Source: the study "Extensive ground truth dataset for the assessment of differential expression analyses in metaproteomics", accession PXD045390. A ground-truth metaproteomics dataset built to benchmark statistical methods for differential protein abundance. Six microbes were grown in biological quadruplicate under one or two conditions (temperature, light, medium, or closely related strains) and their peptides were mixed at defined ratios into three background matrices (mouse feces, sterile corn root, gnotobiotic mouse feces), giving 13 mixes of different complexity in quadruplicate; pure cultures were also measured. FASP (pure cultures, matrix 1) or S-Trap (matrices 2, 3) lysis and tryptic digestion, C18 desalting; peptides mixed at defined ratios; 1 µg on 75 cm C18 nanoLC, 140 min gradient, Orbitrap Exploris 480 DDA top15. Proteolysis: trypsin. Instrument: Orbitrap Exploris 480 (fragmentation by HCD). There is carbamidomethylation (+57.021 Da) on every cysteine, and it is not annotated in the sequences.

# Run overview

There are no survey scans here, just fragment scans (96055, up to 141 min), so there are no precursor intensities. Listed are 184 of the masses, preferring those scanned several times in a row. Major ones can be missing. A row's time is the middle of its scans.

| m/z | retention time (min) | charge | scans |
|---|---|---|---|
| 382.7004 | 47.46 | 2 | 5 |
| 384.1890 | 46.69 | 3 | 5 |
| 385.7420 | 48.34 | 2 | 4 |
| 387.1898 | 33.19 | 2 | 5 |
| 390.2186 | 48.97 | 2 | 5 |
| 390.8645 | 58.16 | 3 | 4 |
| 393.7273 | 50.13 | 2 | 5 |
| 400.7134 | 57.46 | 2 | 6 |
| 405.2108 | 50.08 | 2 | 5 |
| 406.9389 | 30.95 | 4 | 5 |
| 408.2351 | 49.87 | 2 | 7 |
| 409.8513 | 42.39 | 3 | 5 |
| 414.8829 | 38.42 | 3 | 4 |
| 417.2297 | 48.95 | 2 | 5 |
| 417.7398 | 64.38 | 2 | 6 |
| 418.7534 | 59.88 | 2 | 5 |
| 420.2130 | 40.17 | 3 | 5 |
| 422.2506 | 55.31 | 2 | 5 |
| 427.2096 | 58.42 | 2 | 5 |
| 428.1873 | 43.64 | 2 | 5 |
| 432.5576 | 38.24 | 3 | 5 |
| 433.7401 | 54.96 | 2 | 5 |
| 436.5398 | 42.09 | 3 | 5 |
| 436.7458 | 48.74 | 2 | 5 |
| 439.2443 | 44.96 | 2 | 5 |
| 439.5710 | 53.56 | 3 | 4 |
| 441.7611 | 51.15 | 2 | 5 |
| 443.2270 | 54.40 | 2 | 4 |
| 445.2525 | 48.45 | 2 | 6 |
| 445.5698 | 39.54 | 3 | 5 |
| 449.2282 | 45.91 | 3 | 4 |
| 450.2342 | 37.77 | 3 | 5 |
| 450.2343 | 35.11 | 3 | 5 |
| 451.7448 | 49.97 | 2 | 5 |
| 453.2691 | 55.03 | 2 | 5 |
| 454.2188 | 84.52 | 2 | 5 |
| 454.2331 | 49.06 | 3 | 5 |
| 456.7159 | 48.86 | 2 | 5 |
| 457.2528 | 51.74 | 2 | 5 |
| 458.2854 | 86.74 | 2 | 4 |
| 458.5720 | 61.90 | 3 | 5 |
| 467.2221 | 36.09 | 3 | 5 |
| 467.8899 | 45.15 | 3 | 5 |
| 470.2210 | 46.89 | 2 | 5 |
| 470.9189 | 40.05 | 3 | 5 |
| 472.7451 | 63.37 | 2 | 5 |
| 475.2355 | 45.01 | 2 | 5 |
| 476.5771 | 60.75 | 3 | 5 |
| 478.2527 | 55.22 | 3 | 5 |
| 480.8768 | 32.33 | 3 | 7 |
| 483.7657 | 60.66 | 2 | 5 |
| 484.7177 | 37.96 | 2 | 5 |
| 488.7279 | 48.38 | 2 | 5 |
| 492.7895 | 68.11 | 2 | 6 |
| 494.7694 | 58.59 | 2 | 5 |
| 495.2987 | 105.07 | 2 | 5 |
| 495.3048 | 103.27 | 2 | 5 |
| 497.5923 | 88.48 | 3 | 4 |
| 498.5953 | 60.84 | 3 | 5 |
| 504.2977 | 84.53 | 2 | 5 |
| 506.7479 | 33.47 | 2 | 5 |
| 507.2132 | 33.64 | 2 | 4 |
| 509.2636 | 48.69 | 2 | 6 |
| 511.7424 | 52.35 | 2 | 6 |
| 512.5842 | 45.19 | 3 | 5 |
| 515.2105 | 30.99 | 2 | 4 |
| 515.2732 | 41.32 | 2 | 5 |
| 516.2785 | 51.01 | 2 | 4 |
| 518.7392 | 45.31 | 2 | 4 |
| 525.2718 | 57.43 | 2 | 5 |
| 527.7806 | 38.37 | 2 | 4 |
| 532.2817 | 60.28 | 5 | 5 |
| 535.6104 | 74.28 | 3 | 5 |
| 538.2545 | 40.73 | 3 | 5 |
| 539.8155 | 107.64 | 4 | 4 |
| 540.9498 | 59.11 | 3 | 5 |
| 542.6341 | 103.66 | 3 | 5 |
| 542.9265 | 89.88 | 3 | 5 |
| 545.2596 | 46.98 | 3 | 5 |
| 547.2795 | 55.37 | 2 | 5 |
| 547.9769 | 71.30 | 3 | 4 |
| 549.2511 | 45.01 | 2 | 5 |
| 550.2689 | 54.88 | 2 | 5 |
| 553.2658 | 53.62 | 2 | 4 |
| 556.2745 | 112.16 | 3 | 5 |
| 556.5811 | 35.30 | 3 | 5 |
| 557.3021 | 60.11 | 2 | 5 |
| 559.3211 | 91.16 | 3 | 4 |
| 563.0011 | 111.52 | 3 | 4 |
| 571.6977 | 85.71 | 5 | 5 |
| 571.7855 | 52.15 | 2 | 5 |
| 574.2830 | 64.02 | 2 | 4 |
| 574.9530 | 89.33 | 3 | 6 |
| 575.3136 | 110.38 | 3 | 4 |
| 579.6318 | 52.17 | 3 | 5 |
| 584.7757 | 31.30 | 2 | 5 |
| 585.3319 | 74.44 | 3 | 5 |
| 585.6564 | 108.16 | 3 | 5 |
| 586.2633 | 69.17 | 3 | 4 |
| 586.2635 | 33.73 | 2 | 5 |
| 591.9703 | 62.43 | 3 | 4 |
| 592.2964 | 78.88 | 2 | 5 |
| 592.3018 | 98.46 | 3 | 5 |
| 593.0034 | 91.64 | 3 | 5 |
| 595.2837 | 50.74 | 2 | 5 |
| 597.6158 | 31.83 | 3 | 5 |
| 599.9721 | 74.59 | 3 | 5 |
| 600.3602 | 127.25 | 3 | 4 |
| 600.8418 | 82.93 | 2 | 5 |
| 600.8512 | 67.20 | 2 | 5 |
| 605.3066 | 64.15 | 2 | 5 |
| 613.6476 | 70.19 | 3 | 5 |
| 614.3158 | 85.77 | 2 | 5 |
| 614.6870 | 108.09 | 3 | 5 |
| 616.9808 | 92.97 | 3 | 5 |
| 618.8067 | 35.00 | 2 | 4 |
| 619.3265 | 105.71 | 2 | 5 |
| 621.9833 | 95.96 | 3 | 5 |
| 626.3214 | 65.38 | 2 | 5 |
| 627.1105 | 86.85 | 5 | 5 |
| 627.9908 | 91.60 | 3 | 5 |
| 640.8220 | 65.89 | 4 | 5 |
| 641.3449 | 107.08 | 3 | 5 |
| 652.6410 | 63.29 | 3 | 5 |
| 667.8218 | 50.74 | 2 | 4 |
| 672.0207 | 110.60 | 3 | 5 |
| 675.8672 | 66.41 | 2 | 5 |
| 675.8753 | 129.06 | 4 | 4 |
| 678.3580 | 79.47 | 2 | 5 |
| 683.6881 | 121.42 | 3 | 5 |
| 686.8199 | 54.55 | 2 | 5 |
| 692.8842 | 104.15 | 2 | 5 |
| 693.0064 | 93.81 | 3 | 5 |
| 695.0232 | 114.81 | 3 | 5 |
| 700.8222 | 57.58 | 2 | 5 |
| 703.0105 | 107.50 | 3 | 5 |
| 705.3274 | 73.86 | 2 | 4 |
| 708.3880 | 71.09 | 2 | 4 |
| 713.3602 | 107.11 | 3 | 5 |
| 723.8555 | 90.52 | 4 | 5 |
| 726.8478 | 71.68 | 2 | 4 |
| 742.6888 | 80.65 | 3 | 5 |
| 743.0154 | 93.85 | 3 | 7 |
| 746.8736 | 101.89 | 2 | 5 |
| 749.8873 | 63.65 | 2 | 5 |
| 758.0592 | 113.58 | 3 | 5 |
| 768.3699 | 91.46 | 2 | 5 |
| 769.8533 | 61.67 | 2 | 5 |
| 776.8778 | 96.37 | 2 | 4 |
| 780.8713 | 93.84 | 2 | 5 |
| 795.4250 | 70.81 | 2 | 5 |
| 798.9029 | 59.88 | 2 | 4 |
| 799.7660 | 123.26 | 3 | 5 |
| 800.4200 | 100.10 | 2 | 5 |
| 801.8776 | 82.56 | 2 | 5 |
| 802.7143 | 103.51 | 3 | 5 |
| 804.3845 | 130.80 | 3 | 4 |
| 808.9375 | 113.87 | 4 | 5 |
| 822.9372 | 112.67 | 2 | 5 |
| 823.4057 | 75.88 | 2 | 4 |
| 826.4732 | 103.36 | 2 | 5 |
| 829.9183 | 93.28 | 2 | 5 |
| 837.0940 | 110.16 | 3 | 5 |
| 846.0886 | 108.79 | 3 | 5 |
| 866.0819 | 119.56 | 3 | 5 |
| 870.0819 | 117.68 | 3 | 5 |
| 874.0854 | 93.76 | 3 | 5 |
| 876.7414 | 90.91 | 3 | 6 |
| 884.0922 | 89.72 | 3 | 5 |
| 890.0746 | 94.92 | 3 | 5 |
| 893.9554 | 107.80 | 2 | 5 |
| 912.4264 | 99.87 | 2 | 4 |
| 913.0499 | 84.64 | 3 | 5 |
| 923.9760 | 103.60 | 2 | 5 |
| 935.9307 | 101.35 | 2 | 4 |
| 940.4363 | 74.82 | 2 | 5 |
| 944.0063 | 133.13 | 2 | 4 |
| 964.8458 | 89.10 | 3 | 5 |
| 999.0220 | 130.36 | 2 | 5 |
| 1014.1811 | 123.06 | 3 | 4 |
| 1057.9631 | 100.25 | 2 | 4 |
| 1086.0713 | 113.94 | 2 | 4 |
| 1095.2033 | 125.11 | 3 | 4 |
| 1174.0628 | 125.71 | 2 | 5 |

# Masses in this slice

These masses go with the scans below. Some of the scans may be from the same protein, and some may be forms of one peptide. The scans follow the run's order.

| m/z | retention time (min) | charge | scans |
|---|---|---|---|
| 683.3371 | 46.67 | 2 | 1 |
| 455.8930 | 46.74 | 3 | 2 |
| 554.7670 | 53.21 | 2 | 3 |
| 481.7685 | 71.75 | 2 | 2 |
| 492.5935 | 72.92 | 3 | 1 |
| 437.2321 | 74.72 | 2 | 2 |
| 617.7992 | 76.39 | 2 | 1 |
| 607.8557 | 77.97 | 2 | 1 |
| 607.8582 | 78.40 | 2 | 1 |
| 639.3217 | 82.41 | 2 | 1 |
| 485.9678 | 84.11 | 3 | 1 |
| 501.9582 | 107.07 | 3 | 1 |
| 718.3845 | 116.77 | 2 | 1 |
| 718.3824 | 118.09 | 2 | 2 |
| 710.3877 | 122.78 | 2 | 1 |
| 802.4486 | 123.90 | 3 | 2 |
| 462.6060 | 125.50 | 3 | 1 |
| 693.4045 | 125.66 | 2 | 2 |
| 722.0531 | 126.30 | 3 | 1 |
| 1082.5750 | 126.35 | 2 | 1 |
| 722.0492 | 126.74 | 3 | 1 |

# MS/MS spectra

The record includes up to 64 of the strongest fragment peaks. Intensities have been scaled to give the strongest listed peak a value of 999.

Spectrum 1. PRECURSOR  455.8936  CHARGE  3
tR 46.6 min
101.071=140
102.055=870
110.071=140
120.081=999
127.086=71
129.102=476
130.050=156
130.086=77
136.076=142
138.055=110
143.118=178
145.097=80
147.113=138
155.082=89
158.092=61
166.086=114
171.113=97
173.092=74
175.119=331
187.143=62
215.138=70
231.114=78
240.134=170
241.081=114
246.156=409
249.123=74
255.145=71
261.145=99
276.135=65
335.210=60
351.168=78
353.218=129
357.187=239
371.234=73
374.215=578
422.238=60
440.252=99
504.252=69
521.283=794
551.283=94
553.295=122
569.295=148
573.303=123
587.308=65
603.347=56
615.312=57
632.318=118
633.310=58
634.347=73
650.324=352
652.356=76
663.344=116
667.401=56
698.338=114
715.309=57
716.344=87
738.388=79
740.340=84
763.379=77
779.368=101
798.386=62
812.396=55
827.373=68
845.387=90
Matches:
- EKLSEEEFQAR (confidence 0.99)
Peak assignments:
* 175.119 = y1
* 246.156 = y2
* 374.215 = y3
* 521.283 = y4
* 261.145 = y4(2+)
* 650.324 = y5
* 779.368 = y6
* 587.308 = b5
* 716.344 = b6
* 845.387 = b7
* 158.092 = y1-NH3
* 357.187 = y3-NH3
* 504.252 = y4-NH3
* 632.318 = y5-H2O
* 240.134 = b2-H2O
* 353.218 = b3-H2O
* 440.252 = b4-H2O
* 569.295 = b5-H2O
* 698.338 = b6-H2O
* 827.373 = b7-H2O
* 102.055 = a1
* 276.135 = int. FQ
* 101.071 = imm(Q)
* 120.081 = imm(F)

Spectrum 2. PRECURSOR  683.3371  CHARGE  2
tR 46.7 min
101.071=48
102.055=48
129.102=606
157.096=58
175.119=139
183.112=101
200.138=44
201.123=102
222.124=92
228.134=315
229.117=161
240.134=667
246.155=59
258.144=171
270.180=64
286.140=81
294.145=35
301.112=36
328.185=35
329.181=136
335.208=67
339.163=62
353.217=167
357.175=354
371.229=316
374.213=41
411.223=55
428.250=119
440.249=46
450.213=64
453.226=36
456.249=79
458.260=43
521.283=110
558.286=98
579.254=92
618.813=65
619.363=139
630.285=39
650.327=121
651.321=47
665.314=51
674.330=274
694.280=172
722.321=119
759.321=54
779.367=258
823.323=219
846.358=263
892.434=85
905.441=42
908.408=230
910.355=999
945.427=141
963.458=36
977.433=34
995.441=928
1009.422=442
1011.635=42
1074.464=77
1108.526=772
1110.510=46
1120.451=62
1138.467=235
Same neutral mass as scan 1, in a different charge state and at about the same time. The peaks in common include that scan's y1, y2, y3, y4, y5 and y6.
Matches:
- EKLSEEEFQAR (confidence 0.99)
Peak assignments:
* 175.119 = y1
* 246.155 = y2
* 374.213 = y3
* 521.283 = y4
* 650.327 = y5
* 779.367 = y6
* 908.408 = y7
* 995.441 = y8
* 1108.526 = y9
* 618.813 = y10(2+)
* 258.144 = b2
* 371.229 = b3
* 458.260 = b4
* 977.433 = y8-H2O
* 240.134 = b2-H2O
* 353.217 = b3-H2O
* 440.249 = b4-H2O
* 102.055 = a1
* 674.330 = p-H2O(2+)
* 183.112 = int. LS-H2O
* 201.123 = int. LS
* 101.071 = imm(Q)
Looks chimeric with: AGVEVSEDEM(+15.99)QR, 2+, precursor 683.30. Ions: b3 228.134, b4 357.175, y3 450.213, y4 579.254, y5 694.280, y6 823.323, y7 910.355, y8 1009.422, y9 1138.467

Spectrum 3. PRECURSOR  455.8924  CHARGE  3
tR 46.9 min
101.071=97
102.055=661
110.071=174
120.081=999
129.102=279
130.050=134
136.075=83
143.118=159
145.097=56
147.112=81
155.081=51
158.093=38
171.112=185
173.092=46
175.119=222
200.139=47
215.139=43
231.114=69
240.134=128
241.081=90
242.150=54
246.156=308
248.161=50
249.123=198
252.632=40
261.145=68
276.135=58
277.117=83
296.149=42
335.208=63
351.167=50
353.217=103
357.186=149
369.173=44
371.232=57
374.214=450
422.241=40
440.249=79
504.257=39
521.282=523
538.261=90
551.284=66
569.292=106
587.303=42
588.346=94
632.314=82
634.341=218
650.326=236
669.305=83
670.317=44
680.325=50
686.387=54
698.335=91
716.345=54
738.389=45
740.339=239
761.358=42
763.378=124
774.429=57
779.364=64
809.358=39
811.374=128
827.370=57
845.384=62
The same precursor as scan 1 and at about the same time. Shared peaks include that scan's b7, y1, y2, y3, y4, y4(2+), y5 and y6.
Matches:
- EKLSEEEFQAR (confidence 0.99)
Peak assignments:
* 175.119 = y1
* 246.156 = y2
* 374.214 = y3
* 521.282 = y4
* 261.145 = y4(2+)
* 650.326 = y5
* 779.364 = y6
* 371.232 = b3
* 587.303 = b5
* 716.345 = b6
* 845.384 = b7
* 158.093 = y1-NH3
* 357.186 = y3-NH3
* 504.257 = y4-NH3
* 252.632 = y4-NH3(2+)
* 632.314 = y5-H2O
* 761.358 = y6-H2O
* 240.134 = b2-H2O
* 353.217 = b3-H2O
* 440.249 = b4-H2O
* 569.292 = b5-H2O
* 698.335 = b6-H2O
* 827.370 = b7-H2O
* 102.055 = a1
* 249.123 = int. EF-CO
* 276.135 = int. FQ
* 277.117 = int. EF
* 101.071 = imm(Q)
* 120.081 = imm(F)
Looks chimeric with: VAAMEYAR, 2+, precursor 455.73. Ions: b2 171.112, b3 242.150, y4 538.261, y5 669.305, y6 740.339, y7 811.374

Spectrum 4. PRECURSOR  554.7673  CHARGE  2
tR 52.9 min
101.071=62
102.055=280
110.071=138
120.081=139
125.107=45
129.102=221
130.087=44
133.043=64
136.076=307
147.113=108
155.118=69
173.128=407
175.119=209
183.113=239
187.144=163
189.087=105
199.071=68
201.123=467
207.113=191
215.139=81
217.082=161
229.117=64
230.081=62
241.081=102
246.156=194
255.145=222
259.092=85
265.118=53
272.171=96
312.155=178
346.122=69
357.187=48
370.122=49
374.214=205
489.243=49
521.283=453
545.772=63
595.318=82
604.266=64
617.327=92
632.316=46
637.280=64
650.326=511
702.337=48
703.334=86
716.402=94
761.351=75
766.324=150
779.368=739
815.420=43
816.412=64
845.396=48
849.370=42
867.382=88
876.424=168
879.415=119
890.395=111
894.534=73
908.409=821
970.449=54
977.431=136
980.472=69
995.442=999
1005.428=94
Against scan 3, this peptide measures about 257.14 Da lighter. The peaks in common include scan 3's y1, y2, y3, y4, y5 and y6.
Matches:
- LSEEEFQAR (confidence 0.99)
Peak assignments:
* 175.119 = y1
* 246.156 = y2
* 374.214 = y3
* 521.283 = y4
* 650.326 = y5
* 779.368 = y6
* 908.409 = y7
* 995.442 = y8
* 201.123 = b2
* 357.187 = y3-NH3
* 632.316 = y5-H2O
* 761.351 = y6-H2O
* 890.395 = y7-H2O
* 977.431 = y8-H2O
* 183.113 = b2-H2O
* 312.155 = b3-H2O
* 173.128 = a2
* 189.087 = int. SE-CO
* 199.071 = int. SE-H2O
* 217.082 = int. SE
* 241.081 = int. EE-H2O
* 259.092 = int. EE
* 346.122 = int. SEE
* 101.071 = imm(Q)
* 102.055 = imm(E)
* 120.081 = imm(F)

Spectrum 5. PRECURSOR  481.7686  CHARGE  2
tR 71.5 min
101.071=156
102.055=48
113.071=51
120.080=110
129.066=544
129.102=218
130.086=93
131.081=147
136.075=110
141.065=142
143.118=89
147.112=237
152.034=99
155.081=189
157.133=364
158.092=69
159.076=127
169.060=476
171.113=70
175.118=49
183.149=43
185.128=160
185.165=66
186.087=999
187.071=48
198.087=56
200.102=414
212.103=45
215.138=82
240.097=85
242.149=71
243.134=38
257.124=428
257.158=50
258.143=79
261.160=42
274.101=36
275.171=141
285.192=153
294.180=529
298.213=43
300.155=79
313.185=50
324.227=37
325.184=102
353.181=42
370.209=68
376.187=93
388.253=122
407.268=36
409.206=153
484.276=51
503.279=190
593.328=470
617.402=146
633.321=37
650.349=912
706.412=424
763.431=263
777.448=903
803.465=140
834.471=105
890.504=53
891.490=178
Matches:
- AGAIFDIQK (confidence 0.99)
Peak assignments:
* 147.112 = y1
* 275.171 = y2
* 388.253 = y3
* 503.279 = y4
* 650.349 = y5
* 763.431 = y6
* 834.471 = y7
* 891.490 = y8
* 129.066 = b2
* 200.102 = b3
* 313.185 = b4
* 129.102 = y1-H2O
* 130.086 = y1-NH3
* 257.158 = y2-H2O
* 258.143 = y2-NH3
* 633.321 = y5-NH3
* 101.071 = a2
* 285.192 = a4
* 242.149 = int. GAI
* 376.187 = int. IFD
* 120.080 = imm(F)

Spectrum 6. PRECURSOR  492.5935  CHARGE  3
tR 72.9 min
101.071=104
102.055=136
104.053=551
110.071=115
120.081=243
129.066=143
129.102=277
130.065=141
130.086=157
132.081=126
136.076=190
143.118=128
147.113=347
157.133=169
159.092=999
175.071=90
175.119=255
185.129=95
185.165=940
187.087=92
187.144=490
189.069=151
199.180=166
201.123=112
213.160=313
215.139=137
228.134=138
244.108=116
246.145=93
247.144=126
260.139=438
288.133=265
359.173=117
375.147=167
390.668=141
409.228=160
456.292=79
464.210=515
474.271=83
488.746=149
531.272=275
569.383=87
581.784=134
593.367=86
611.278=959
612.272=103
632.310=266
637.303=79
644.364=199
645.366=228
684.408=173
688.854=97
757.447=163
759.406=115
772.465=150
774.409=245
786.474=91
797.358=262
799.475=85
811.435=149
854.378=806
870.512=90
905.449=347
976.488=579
Matches:
- VLTWAMENDRLK (confidence 0.99)
Peak assignments:
* 147.113 = y1
* 645.366 = y5
* 774.409 = y6
* 905.449 = y7
* 976.488 = y8
* 488.746 = y8(2+)
* 581.784 = y9(2+)
* 632.310 = y10(2+)
* 688.854 = y11(2+)
* 213.160 = b2
* 129.102 = y1-H2O
* 130.086 = y1-NH3
* 185.165 = a2
* 359.173 = int. TWA
* 102.055 = imm(E)
* 104.053 = imm(M)
* 159.092 = imm(W)
Looks chimeric with: MGWFSSDR, 2+, precursor 493.21. Ions: y1 175.119, b2 189.069, b3 375.147, y4 464.210, y5 611.278, y6 797.358, y7 854.378

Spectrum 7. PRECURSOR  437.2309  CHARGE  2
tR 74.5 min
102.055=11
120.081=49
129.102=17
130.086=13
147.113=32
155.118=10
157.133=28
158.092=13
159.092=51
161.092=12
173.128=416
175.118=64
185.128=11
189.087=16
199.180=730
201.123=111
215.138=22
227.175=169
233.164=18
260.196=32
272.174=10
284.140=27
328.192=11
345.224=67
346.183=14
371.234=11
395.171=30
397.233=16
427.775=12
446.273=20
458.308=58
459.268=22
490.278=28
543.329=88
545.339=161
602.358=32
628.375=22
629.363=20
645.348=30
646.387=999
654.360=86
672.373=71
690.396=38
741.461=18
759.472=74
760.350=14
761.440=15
Matches:
- LDWLNGR (confidence 0.75)
Peak assignments:
* 175.118 = y1
* 346.183 = y3
* 459.268 = y4
* 645.348 = y5
* 158.092 = y1-NH3
* 201.123 = a2
* 159.092 = imm(W)

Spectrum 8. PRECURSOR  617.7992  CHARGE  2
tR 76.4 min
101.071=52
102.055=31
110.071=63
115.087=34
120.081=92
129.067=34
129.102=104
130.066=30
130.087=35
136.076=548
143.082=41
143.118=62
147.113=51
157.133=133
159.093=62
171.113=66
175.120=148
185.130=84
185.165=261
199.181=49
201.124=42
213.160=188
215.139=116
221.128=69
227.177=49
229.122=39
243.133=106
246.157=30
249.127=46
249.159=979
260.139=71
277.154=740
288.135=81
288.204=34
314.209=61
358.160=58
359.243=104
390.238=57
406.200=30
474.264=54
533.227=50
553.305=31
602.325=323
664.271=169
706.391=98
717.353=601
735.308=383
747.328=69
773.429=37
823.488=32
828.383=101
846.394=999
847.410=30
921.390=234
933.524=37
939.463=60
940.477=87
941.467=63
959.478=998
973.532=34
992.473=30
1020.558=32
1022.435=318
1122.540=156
Compared with scan 6, this peptide measures about 241.17 Da lighter. Recurring here: scan 6's b2. Shifted by that mass: that scan's y6 to 533.227 (y4 here), y7 to 664.271 (y5 here), y8 to 735.308 (y6 here).
Matches:
- VLTWAMENDR (confidence 0.99)
Peak assignments:
* 175.120 = y1
* 533.227 = y4
* 664.271 = y5
* 735.308 = y6
* 921.390 = y7
* 1022.435 = y8
* 213.160 = b2
* 314.209 = b3
* 185.165 = a2
* 102.055 = imm(E)
* 159.093 = imm(W)
Looks chimeric with: LYIEDGADIAR, 2+, precursor 618.32. Ions: y2 246.157, b2 277.154, b3 390.238, y4 474.264, y6 602.325, y7 717.353, y8 846.394, y9 959.478, y10 1122.540

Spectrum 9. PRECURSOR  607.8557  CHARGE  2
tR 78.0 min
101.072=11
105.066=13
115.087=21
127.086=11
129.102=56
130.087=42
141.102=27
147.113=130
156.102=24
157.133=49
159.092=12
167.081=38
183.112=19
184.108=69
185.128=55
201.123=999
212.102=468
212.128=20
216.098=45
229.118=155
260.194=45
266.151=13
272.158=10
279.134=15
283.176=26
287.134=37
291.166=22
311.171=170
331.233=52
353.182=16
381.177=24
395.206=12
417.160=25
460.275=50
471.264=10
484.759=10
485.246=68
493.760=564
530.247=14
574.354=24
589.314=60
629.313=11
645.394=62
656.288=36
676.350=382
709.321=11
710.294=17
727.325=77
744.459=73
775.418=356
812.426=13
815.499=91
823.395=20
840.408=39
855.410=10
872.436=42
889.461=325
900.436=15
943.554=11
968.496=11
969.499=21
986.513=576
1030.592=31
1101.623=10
Matches:
- LASQAVAALVGSK (confidence 0.90)
Peak assignments:
* 147.113 = y1
* 291.166 = y3
* 574.354 = y6
* 645.394 = y7
* 744.459 = y8
* 815.499 = y9
* 943.554 = y10
* 1030.592 = y11
* 1101.623 = y12
* 185.128 = b2
* 272.158 = b3
* 129.102 = y1-H2O
* 130.087 = y1-NH3
* 157.133 = a2
* 101.072 = imm(Q)
Looks chimeric with: DIPNVSEEALK, 2+, precursor 607.82. Ions: b2 229.118, y2 260.194, y3 331.233, y4 460.275, y5 589.314, y6 676.350, y7 775.418, y8 889.461, y9 986.513

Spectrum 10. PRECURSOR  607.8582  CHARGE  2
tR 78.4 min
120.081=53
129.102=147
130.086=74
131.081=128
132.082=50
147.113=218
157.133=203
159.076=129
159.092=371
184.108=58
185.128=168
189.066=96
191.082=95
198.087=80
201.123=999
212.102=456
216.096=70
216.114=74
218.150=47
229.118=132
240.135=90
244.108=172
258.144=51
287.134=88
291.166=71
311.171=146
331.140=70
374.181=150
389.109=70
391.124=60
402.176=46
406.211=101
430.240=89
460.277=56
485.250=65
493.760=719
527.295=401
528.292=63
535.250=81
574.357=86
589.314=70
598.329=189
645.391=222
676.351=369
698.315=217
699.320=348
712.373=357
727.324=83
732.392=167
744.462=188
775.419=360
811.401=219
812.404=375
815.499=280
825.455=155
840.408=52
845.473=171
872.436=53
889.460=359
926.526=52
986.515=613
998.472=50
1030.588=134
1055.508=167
Same precursor as scan 9 and at about the same time. Shared peaks include scan 9's b2, y1, y3, y6, y7, y8, y9 and y11.
Matches:
- LASQAVAALVGSK (confidence 0.90)
Peak assignments:
* 147.113 = y1
* 291.166 = y3
* 574.357 = y6
* 645.391 = y7
* 744.462 = y8
* 815.499 = y9
* 1030.588 = y11
* 185.128 = b2
* 129.102 = y1-H2O
* 130.086 = y1-NH3
* 926.526 = y10-NH3
* 157.133 = a2
Looks chimeric with: ASGWLYEGMAK, 2+, precursor 606.79. Ions: b2 159.076, b3 216.096, y2 218.150, b4 402.176, y4 406.211, y5 535.250, y6 698.315, y7 811.401

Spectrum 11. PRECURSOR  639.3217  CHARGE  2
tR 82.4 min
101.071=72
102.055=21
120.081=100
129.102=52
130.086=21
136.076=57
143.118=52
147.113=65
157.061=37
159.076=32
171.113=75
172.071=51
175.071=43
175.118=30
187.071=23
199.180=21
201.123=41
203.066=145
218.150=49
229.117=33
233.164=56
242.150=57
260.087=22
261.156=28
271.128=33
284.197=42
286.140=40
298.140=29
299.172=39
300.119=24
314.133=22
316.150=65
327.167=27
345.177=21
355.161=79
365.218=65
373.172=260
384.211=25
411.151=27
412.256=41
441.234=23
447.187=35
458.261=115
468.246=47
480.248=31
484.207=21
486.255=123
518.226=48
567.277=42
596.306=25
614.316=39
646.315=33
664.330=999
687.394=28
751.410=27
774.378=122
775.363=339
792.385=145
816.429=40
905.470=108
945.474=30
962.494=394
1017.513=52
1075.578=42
Matches:
- SDLGLQPSDFAK (confidence 0.99)
Peak assignments:
* 147.113 = y1
* 218.150 = y2
* 365.218 = y3
* 480.248 = y4
* 567.277 = y5
* 664.330 = y6
* 792.385 = y7
* 905.470 = y8
* 962.494 = y9
* 1075.578 = y10
* 203.066 = b2
* 316.150 = b3
* 373.172 = b4
* 486.255 = b5
* 614.316 = b6
* 129.102 = y1-H2O
* 130.086 = y1-NH3
* 201.123 = y2-NH3
* 646.315 = y6-H2O
* 774.378 = y7-H2O
* 775.363 = y7-NH3
* 945.474 = y9-NH3
* 298.140 = b3-H2O
* 355.161 = b4-H2O
* 468.246 = b5-H2O
* 596.306 = b6-H2O
* 175.071 = a2
* 345.177 = a4
* 458.261 = a5
* 143.118 = int. LG-CO
* 171.113 = int. LG
* 229.117 = int. DL
* 242.150 = int. LQ
* 284.197 = int. LGL
* 286.140 = int. DLG
* 299.172 = int. GLQ
* 300.119 = int. PSD
* 412.256 = int. LGLQ
* 447.187 = int. PSDF
* 518.226 = int. PSDFA
* 101.071 = imm(Q)
* 120.081 = imm(F)

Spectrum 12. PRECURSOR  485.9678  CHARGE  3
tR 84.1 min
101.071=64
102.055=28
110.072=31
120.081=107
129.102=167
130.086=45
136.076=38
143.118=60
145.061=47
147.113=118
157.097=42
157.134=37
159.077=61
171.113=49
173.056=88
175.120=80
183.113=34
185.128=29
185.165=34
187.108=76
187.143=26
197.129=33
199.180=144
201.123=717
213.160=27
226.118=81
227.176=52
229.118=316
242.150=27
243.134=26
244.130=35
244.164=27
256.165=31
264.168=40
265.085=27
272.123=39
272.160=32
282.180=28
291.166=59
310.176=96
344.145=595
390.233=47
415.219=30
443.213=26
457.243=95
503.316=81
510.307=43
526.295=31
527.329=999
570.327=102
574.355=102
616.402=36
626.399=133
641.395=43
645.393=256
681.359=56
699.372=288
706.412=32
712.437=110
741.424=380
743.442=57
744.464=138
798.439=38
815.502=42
Against scan 10, this peptide measures about 241.18 Da heavier. Shared peaks include that scan's y1, y3, y6, y7, y8 and y9.
Matches:
- LKLASQAVAALVGSK (confidence 0.98)
Peak assignments:
* 147.113 = y1
* 291.166 = y3
* 390.233 = y4
* 503.316 = y5
* 574.355 = y6
* 645.393 = y7
* 744.464 = y8
* 815.502 = y9
* 641.395 = b6
* 712.437 = b7
* 129.102 = y1-H2O
* 130.086 = y1-NH3
* 187.108 = y4-NH3(2+)
* 101.071 = imm(Q)
Looks chimeric with: DGVEIFYK, 2+, precursor 485.75. Ions: b2 173.056, b3 272.123, y2 310.176, y3 457.243, y4 570.327, y5 699.372, y6 798.439

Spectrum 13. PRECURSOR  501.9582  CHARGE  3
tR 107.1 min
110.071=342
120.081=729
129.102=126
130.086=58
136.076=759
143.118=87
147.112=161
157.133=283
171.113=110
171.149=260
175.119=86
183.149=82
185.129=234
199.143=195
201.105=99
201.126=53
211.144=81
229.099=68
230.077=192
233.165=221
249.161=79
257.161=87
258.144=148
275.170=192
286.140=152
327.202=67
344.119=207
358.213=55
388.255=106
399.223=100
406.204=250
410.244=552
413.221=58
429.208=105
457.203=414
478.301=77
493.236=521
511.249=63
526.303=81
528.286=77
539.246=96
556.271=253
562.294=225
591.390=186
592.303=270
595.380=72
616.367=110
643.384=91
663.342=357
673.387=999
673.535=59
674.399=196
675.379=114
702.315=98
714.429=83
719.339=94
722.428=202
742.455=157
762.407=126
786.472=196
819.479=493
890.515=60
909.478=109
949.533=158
Matches:
- VVVSPLFVAVSGSSR (confidence 0.99)
Peak assignments:
* 175.119 = y1
* 406.204 = y4
* 493.236 = y5
* 592.303 = y6
* 663.342 = y7
* 762.407 = y8
* 909.478 = y9
* 199.143 = b2
* 595.380 = b6
* 742.455 = b7
* 171.149 = a2
* 258.144 = int. AVS
* 358.213 = int. PLF
* 120.081 = imm(F)
Looks chimeric with: IAPMIALFK, 2+, precursor 502.31. Ions: y1 147.112, b2 185.129, b4 413.221, y4 478.301, b5 526.303, y5 591.390, y6 722.428, y7 819.479, y8 890.515

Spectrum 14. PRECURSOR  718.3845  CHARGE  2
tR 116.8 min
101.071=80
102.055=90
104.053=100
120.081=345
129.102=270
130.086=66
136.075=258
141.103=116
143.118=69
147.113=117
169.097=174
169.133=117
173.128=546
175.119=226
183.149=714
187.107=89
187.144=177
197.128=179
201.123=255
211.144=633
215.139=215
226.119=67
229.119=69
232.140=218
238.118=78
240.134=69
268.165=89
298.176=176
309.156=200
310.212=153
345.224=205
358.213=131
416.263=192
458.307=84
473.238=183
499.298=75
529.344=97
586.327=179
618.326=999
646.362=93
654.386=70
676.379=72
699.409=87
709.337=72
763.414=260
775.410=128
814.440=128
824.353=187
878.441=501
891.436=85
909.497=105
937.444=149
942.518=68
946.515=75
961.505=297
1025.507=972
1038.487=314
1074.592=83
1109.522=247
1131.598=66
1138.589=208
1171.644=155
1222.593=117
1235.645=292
Matches:
- SLPLFDSM(+15.99)AILGR (confidence 0.99)
Peak assignments:
* 175.119 = y1
* 232.140 = y2
* 345.224 = y3
* 458.307 = y4
* 529.344 = y5
* 676.379 = y6
* 763.414 = y7
* 878.441 = y8
* 1025.507 = y9
* 1138.589 = y10
* 1235.645 = y11
* 618.326 = y11(2+)
* 201.123 = b2
* 298.176 = b3
* 814.440 = y8-CH4SO
* 961.505 = y9-CH4SO
* 1074.592 = y10-CH4SO
* 1171.644 = y11-CH4SO
* 586.327 = y11-CH4SO(2+)
* 173.128 = a2
* 183.149 = int. LP-CO
* 211.144 = int. LP
* 358.213 = int. PLF
* 473.238 = int. PLFD
* 104.053 = imm(M)
* 120.081 = imm(F)
Looks chimeric with: LTLATIDDFGGWK, 2+, precursor 718.87. Ions: y1 147.113, b2 215.139, y7 824.353, y8 937.444, y9 1038.487, y10 1109.522

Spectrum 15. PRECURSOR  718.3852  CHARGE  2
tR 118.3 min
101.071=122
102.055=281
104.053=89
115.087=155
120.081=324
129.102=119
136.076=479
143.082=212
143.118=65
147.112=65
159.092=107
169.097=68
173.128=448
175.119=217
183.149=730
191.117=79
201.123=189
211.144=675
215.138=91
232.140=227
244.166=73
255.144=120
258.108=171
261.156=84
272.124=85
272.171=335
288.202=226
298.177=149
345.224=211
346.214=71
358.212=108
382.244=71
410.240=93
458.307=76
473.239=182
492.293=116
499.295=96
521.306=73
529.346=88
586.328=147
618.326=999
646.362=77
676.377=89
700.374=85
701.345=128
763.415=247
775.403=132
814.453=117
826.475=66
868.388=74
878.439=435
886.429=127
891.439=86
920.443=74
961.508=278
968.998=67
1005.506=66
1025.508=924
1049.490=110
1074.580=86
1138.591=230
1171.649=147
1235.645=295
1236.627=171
The same precursor as scan 14, but 2 min later. Recurring here: that scan's y5, y6, y7, y8, y9, y10, y11 and y11(2+).
Matches:
- SLPLFDSM(+15.99)AILGR (confidence 0.99)
Peak assignments:
* 175.119 = y1
* 232.140 = y2
* 345.224 = y3
* 458.307 = y4
* 529.346 = y5
* 676.377 = y6
* 763.415 = y7
* 878.439 = y8
* 1025.508 = y9
* 1138.591 = y10
* 1235.645 = y11
* 618.326 = y11(2+)
* 201.123 = b2
* 298.177 = b3
* 961.508 = y9-CH4SO
* 1171.649 = y11-CH4SO
* 586.328 = y11-CH4SO(2+)
* 173.128 = a2
* 183.149 = int. LP-CO
* 211.144 = int. LP
* 358.212 = int. PLF
* 473.239 = int. PLFD
* 104.053 = imm(M)
* 120.081 = imm(F)

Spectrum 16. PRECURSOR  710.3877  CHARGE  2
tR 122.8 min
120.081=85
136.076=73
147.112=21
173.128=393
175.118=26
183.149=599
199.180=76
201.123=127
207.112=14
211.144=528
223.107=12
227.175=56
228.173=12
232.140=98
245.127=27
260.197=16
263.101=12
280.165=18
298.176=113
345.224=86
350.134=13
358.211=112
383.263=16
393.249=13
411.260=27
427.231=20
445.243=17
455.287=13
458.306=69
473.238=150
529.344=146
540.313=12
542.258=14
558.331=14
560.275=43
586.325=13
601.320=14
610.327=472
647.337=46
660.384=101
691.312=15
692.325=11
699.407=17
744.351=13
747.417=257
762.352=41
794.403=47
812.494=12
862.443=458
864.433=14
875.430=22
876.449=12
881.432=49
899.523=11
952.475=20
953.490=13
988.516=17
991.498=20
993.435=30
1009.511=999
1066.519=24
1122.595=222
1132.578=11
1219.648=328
Relative to scan 14, this peptide measures about 15.99 Da lighter. Recurring here: scan 14's b2, b3, y1, y2, y3, y4 and y5. Shifted by that mass: scan 14's y6 to 660.384, y7 to 747.417, y8 to 862.443, y9 to 1009.511, y10 to 1122.595.
Matches:
- SLPLFDSMAILGR (confidence 0.99)
Peak assignments:
* 175.118 = y1
* 232.140 = y2
* 345.224 = y3
* 458.306 = y4
* 529.344 = y5
* 660.384 = y6
* 747.417 = y7
* 862.443 = y8
* 1009.511 = y9
* 1122.595 = y10
* 1219.648 = y11
* 610.327 = y11(2+)
* 201.123 = b2
* 298.176 = b3
* 411.260 = b4
* 558.331 = b5
* 991.498 = y9-H2O
* 601.320 = y11-H2O(2+)
* 280.165 = b3-H2O
* 393.249 = b4-H2O
* 540.313 = b5-H2O
* 173.128 = a2
* 383.263 = a4
* 183.149 = int. LP-CO
* 211.144 = int. LP
* 263.101 = int. FD
* 350.134 = int. FDS
* 358.211 = int. PLF
* 473.238 = int. PLFD
* 691.312 = int. PLFDSM
* 120.081 = imm(F)
Looks chimeric with: ILLDPFLSYNASFSGQDIK, 3+, precursor 710.04. Ions: y1 147.112, b2 227.175, y2 260.197, b4 455.287, y6 647.337, b6 699.407, y7 794.403, b7 812.494, y8 881.432, b8 899.523, y9 952.475, y10 1066.519

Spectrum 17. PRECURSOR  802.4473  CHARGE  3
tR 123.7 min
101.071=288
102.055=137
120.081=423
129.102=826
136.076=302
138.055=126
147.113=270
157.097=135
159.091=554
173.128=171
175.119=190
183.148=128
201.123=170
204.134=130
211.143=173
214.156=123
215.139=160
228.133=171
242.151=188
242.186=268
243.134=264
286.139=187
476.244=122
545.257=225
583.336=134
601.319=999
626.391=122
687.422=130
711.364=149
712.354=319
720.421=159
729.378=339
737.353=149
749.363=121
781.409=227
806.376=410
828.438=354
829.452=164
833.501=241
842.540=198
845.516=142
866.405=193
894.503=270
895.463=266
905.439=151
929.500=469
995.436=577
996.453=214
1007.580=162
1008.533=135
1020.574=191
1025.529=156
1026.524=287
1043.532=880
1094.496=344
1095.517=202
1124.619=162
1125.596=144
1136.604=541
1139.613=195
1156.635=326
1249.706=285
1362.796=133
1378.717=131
Matches:
- IKSPPEEILEILNTVQPDLEK (confidence 0.99)
Peak assignments:
* 147.113 = y1
* 601.319 = y5
* 729.378 = y6
* 828.438 = y7
* 929.500 = y8
* 1043.532 = y9
* 1156.635 = y10
* 242.186 = b2
* 781.409 = b7
* 894.503 = b8
* 1007.580 = b9
* 1136.604 = b10
* 1249.706 = b11
* 1362.796 = b12
* 129.102 = y1-H2O
* 711.364 = y6-H2O
* 712.354 = y6-NH3
* 1025.529 = y9-H2O
* 1026.524 = y9-NH3
* 1139.613 = y10-NH3
* 173.128 = int. TV-CO
* 201.123 = int. TV
* 215.139 = int. EI-CO
* 228.133 = int. LN
* 243.134 = int. EI
* 101.071 = imm(Q)
* 102.055 = imm(E)

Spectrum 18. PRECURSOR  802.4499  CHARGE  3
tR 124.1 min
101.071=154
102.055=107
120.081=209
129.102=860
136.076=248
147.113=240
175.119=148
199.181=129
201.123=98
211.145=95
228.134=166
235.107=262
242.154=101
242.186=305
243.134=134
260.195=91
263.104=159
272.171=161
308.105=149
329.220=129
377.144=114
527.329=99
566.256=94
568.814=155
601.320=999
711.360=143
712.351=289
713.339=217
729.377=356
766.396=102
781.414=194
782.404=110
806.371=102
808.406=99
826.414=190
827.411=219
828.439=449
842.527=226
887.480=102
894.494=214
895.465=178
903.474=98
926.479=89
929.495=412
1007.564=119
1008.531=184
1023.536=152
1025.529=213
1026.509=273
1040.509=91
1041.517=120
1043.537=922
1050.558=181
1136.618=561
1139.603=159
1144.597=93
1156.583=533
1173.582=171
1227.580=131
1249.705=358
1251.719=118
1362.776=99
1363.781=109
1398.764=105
The same precursor as scan 17 and at about the same time. Recurring here: that scan's b10, b11, y1, y5, y6, y7, y8 and y9.
Matches:
- IKSPPEEILEILNTVQPDLEK (confidence 0.90)
Peak assignments:
* 147.113 = y1
* 601.320 = y5
* 729.377 = y6
* 828.439 = y7
* 929.495 = y8
* 1043.537 = y9
* 242.186 = b2
* 329.220 = b3
* 781.414 = b7
* 894.494 = b8
* 1136.618 = b10
* 568.814 = b10(2+)
* 1249.705 = b11
* 129.102 = y1-H2O
* 711.360 = y6-H2O
* 712.351 = y6-NH3
* 1025.529 = y9-H2O
* 1026.509 = y9-NH3
* 1139.603 = y10-NH3
* 201.123 = int. TV
* 228.134 = int. LN
* 243.134 = int. EI
* 101.071 = imm(Q)
* 102.055 = imm(E)

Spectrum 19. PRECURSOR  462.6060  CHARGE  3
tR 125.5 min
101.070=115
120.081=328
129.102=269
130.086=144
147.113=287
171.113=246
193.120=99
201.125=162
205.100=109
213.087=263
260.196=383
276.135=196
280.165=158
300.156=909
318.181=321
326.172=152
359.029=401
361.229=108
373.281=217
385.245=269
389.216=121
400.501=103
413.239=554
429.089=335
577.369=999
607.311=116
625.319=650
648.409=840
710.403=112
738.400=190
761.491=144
Matches:
- LGELPDLAGFLLK (confidence 0.99)
Peak assignments:
* 147.113 = y1
* 260.196 = y2
* 373.281 = y3
* 577.369 = y5
* 648.409 = y6
* 761.491 = y7
* 171.113 = b2
* 300.156 = b3
* 413.239 = b4
* 625.319 = b6
* 738.400 = b7
* 129.102 = y1-H2O
* 130.086 = y1-NH3
* 607.311 = b6-H2O
* 385.245 = a4
* 710.403 = a7
* 213.087 = int. PD
* 276.135 = int. AGF
* 318.181 = int. GFL
* 326.172 = int. LPD
* 389.216 = int. LAGF
* 120.081 = imm(F)

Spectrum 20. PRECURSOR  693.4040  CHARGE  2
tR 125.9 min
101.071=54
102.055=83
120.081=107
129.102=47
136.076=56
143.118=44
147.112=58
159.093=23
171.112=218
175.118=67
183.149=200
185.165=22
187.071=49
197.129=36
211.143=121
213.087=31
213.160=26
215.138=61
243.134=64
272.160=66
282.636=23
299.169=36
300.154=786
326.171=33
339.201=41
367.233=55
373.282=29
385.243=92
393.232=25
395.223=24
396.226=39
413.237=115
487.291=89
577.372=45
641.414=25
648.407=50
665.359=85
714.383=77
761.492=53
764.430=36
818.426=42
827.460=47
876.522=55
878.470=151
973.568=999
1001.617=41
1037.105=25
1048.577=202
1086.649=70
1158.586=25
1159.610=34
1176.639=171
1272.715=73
Same neutral mass as scan 19, in a different charge state and at about the same time. The peaks in common include scan 19's b2, b3, b4, y1, y3, y5, y6 and y7.
Matches:
- LGELPDLAGFLLK (confidence 0.99)
Peak assignments:
* 147.112 = y1
* 373.282 = y3
* 577.372 = y5
* 648.407 = y6
* 761.492 = y7
* 876.522 = y8
* 973.568 = y9
* 487.291 = y9(2+)
* 1086.649 = y10
* 1272.715 = y12
* 171.112 = b2
* 300.154 = b3
* 413.237 = b4
* 129.102 = y1-H2O
* 395.223 = b4-H2O
* 143.118 = a2
* 272.160 = a3
* 385.243 = a4
* 183.149 = int. LP-CO
* 187.071 = int. GE
* 211.143 = int. LP
* 213.087 = int. PD
* 215.138 = int. EL-CO
* 243.134 = int. EL
* 326.171 = int. LPD
* 102.055 = imm(E)
* 120.081 = imm(F)

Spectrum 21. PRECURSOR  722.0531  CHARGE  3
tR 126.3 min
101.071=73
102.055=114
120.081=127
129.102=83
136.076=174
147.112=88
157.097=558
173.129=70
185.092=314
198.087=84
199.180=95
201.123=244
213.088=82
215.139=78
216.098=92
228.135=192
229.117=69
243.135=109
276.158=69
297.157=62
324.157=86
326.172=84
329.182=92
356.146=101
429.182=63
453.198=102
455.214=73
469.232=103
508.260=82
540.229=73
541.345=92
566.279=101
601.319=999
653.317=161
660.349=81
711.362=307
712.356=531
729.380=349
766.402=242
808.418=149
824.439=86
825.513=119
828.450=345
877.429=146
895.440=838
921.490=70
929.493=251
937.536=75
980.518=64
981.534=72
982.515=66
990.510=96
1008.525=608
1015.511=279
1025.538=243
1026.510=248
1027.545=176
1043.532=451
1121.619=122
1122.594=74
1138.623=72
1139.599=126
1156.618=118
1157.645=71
Relative to scan 17, the neutral mass is about 241.18 Da lighter. Shared peaks include that scan's y1, y5, y6, y7, y8, y9 and y10. Shifted by that mass: that scan's b7 to 540.229 (b5 here), b8 to 653.317 (b6 here), b9 to 766.402 (b7 here), b10 to 895.440 (b8 here), b11 to 1008.525 (b9 here).
Matches:
- SPPEEILEILNTVQPDLEK (confidence 0.99)
Peak assignments:
* 147.112 = y1
* 276.158 = y2
* 601.319 = y5
* 729.380 = y6
* 828.450 = y7
* 929.493 = y8
* 1043.532 = y9
* 1156.618 = y10
* 185.092 = b2
* 540.229 = b5
* 653.317 = b6
* 766.402 = b7
* 895.440 = b8
* 1008.525 = b9
* 1121.619 = b10
* 129.102 = y1-H2O
* 711.362 = y6-H2O
* 712.356 = y6-NH3
* 1025.538 = y9-H2O
* 1026.510 = y9-NH3
* 1138.623 = y10-H2O
* 1139.599 = y10-NH3
* 981.534 = y17-H2O(2+)
* 877.429 = b8-H2O
* 990.510 = b9-H2O
* 157.097 = a2
* 173.129 = int. TV-CO
* 198.087 = int. NT-H2O
* 201.123 = int. TV
* 213.088 = int. PD
* 215.139 = int. EI-CO
* 216.098 = int. NT
* 228.135 = int. LN
* 229.117 = int. DL
* 243.135 = int. EI
* 324.157 = int. PPE
* 326.172 = int. PDL
* 329.182 = int. LNT
* 356.146 = int. PEE
* 453.198 = int. PPEE
* 455.214 = int. PDLE
* 469.232 = int. PEEI
* 566.279 = int. PPEEI
* 101.071 = imm(Q)
* 102.055 = imm(E)

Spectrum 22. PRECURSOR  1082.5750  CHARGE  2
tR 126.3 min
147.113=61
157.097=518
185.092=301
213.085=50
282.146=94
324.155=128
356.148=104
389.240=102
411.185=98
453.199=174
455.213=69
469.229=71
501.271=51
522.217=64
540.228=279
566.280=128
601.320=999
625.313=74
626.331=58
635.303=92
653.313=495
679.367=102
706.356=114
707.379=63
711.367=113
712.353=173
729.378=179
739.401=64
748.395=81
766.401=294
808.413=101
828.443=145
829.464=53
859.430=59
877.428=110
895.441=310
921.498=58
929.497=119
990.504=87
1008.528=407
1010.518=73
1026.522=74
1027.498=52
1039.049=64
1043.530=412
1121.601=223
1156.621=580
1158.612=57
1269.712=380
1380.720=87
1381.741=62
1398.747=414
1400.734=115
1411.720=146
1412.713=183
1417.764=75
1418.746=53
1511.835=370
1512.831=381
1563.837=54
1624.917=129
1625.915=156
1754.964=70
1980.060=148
The same neutral mass as scan 21, in a different charge state and at about the same time. Recurring here: scan 21's b10, y1, y5, y6, y7, y8, y9 and y10.
Matches:
- SPPEEILEILNTVQPDLEK (confidence 0.99)
Peak assignments:
* 147.113 = y1
* 389.240 = y3
* 601.320 = y5
* 729.378 = y6
* 828.443 = y7
* 929.497 = y8
* 1043.530 = y9
* 1156.621 = y10
* 1269.712 = y11
* 1398.747 = y12
* 1511.835 = y13
* 1624.917 = y14
* 1980.060 = y17
* 1039.049 = y18(2+)
* 185.092 = b2
* 282.146 = b3
* 411.185 = b4
* 540.228 = b5
* 653.313 = b6
* 766.401 = b7
* 895.441 = b8
* 1008.528 = b9
* 1121.601 = b10
* 1563.837 = b14
* 711.367 = y6-H2O
* 712.353 = y6-NH3
* 1026.522 = y9-NH3
* 1380.720 = y12-H2O
* 1381.741 = y12-NH3
* 522.217 = b5-H2O
* 635.303 = b6-H2O
* 748.395 = b7-H2O
* 877.428 = b8-H2O
* 990.504 = b9-H2O
* 1417.764 = b13-H2O
* 1418.746 = b13-NH3
* 157.097 = a2
* 213.085 = int. PD
* 324.155 = int. PPE
* 356.148 = int. PEE
* 453.199 = int. PPEE
* 455.213 = int. PDLE
* 469.229 = int. PEEI
* 566.280 = int. PPEEI
* 679.367 = int. PPEEIL
* 1512.831 = y13 iso1
* 1625.915 = y14 iso1

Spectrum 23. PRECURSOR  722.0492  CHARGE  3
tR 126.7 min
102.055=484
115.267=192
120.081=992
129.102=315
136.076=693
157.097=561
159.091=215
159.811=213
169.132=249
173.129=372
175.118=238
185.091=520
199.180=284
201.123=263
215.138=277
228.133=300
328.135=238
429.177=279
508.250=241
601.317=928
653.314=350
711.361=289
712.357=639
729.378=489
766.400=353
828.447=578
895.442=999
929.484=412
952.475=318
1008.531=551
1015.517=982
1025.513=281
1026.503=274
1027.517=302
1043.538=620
Same neutral mass as scan 22, in a different charge state and at about the same time. The peaks in common include that scan's b6, b7, b8, b9, y5, y6, y7 and y9.
Matches:
- SPPEEILEILNTVQPDLEK (confidence 0.99)
Peak assignments:
* 601.317 = y5
* 729.378 = y6
* 828.447 = y7
* 1043.538 = y9
* 185.091 = b2
* 653.314 = b6
* 766.400 = b7
* 895.442 = b8
* 1008.531 = b9
* 129.102 = y1-H2O
* 711.361 = y6-H2O
* 712.357 = y6-NH3
* 1026.503 = y9-NH3
* 157.097 = a2
* 173.129 = int. TV-CO
* 201.123 = int. TV
* 228.133 = int. LN
* 102.055 = imm(E)

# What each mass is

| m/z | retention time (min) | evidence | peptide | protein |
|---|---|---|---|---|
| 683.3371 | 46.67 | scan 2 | EKLSEEEFQAR | gltX |
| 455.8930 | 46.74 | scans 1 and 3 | EKLSEEEFQAR | gltX |
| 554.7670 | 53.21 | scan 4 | LSEEEFQAR | gltX |
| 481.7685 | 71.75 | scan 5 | AGAIFDIQK | gltX |
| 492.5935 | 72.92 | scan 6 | VLTWAMENDRLK | gltX |
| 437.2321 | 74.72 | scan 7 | LDWLNGR (uncertain) | gltX, if the peptide is right |
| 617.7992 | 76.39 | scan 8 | VLTWAMENDR | gltX |
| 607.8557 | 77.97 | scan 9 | LASQAVAALVGSK | gltX |
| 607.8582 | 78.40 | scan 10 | LASQAVAALVGSK | gltX |
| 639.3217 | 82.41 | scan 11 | SDLGLQPSDFAK | gltX |
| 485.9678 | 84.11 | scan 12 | LKLASQAVAALVGSK | gltX |
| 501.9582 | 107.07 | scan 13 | VVVSPLFVAVSGSSR | gltX |
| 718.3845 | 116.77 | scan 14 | SLPLFDSM(+15.99)AILGR | gltX |
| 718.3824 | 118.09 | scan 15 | SLPLFDSM(+15.99)AILGR | gltX |
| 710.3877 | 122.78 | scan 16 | SLPLFDSMAILGR | gltX |
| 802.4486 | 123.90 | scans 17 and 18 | IKSPPEEILEILNTVQPDLEK | gltX |
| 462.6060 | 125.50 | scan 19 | LGELPDLAGFLLK | gltX |
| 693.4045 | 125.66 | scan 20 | LGELPDLAGFLLK | gltX |
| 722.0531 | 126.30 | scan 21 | SPPEEILEILNTVQPDLEK | gltX |
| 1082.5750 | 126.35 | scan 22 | SPPEEILEILNTVQPDLEK | gltX |
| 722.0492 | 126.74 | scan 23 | SPPEEILEILNTVQPDLEK | gltX |

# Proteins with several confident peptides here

- Scans 1, 2, 3, 4, 5, 6, 8, 9, 10, 11, 12, 13, 14, 15, 16, 17, 18, 19, 20, 21, 22 and 23: 13 peptides of Glutamate--tRNA ligase (gltX, Q1MBL0, Rhizobium johnstonii). These scans cover residues 315-323, 334-356, 369-414, 440-467 and 474-488 of its 488 residues. Scan 7 may belong here too.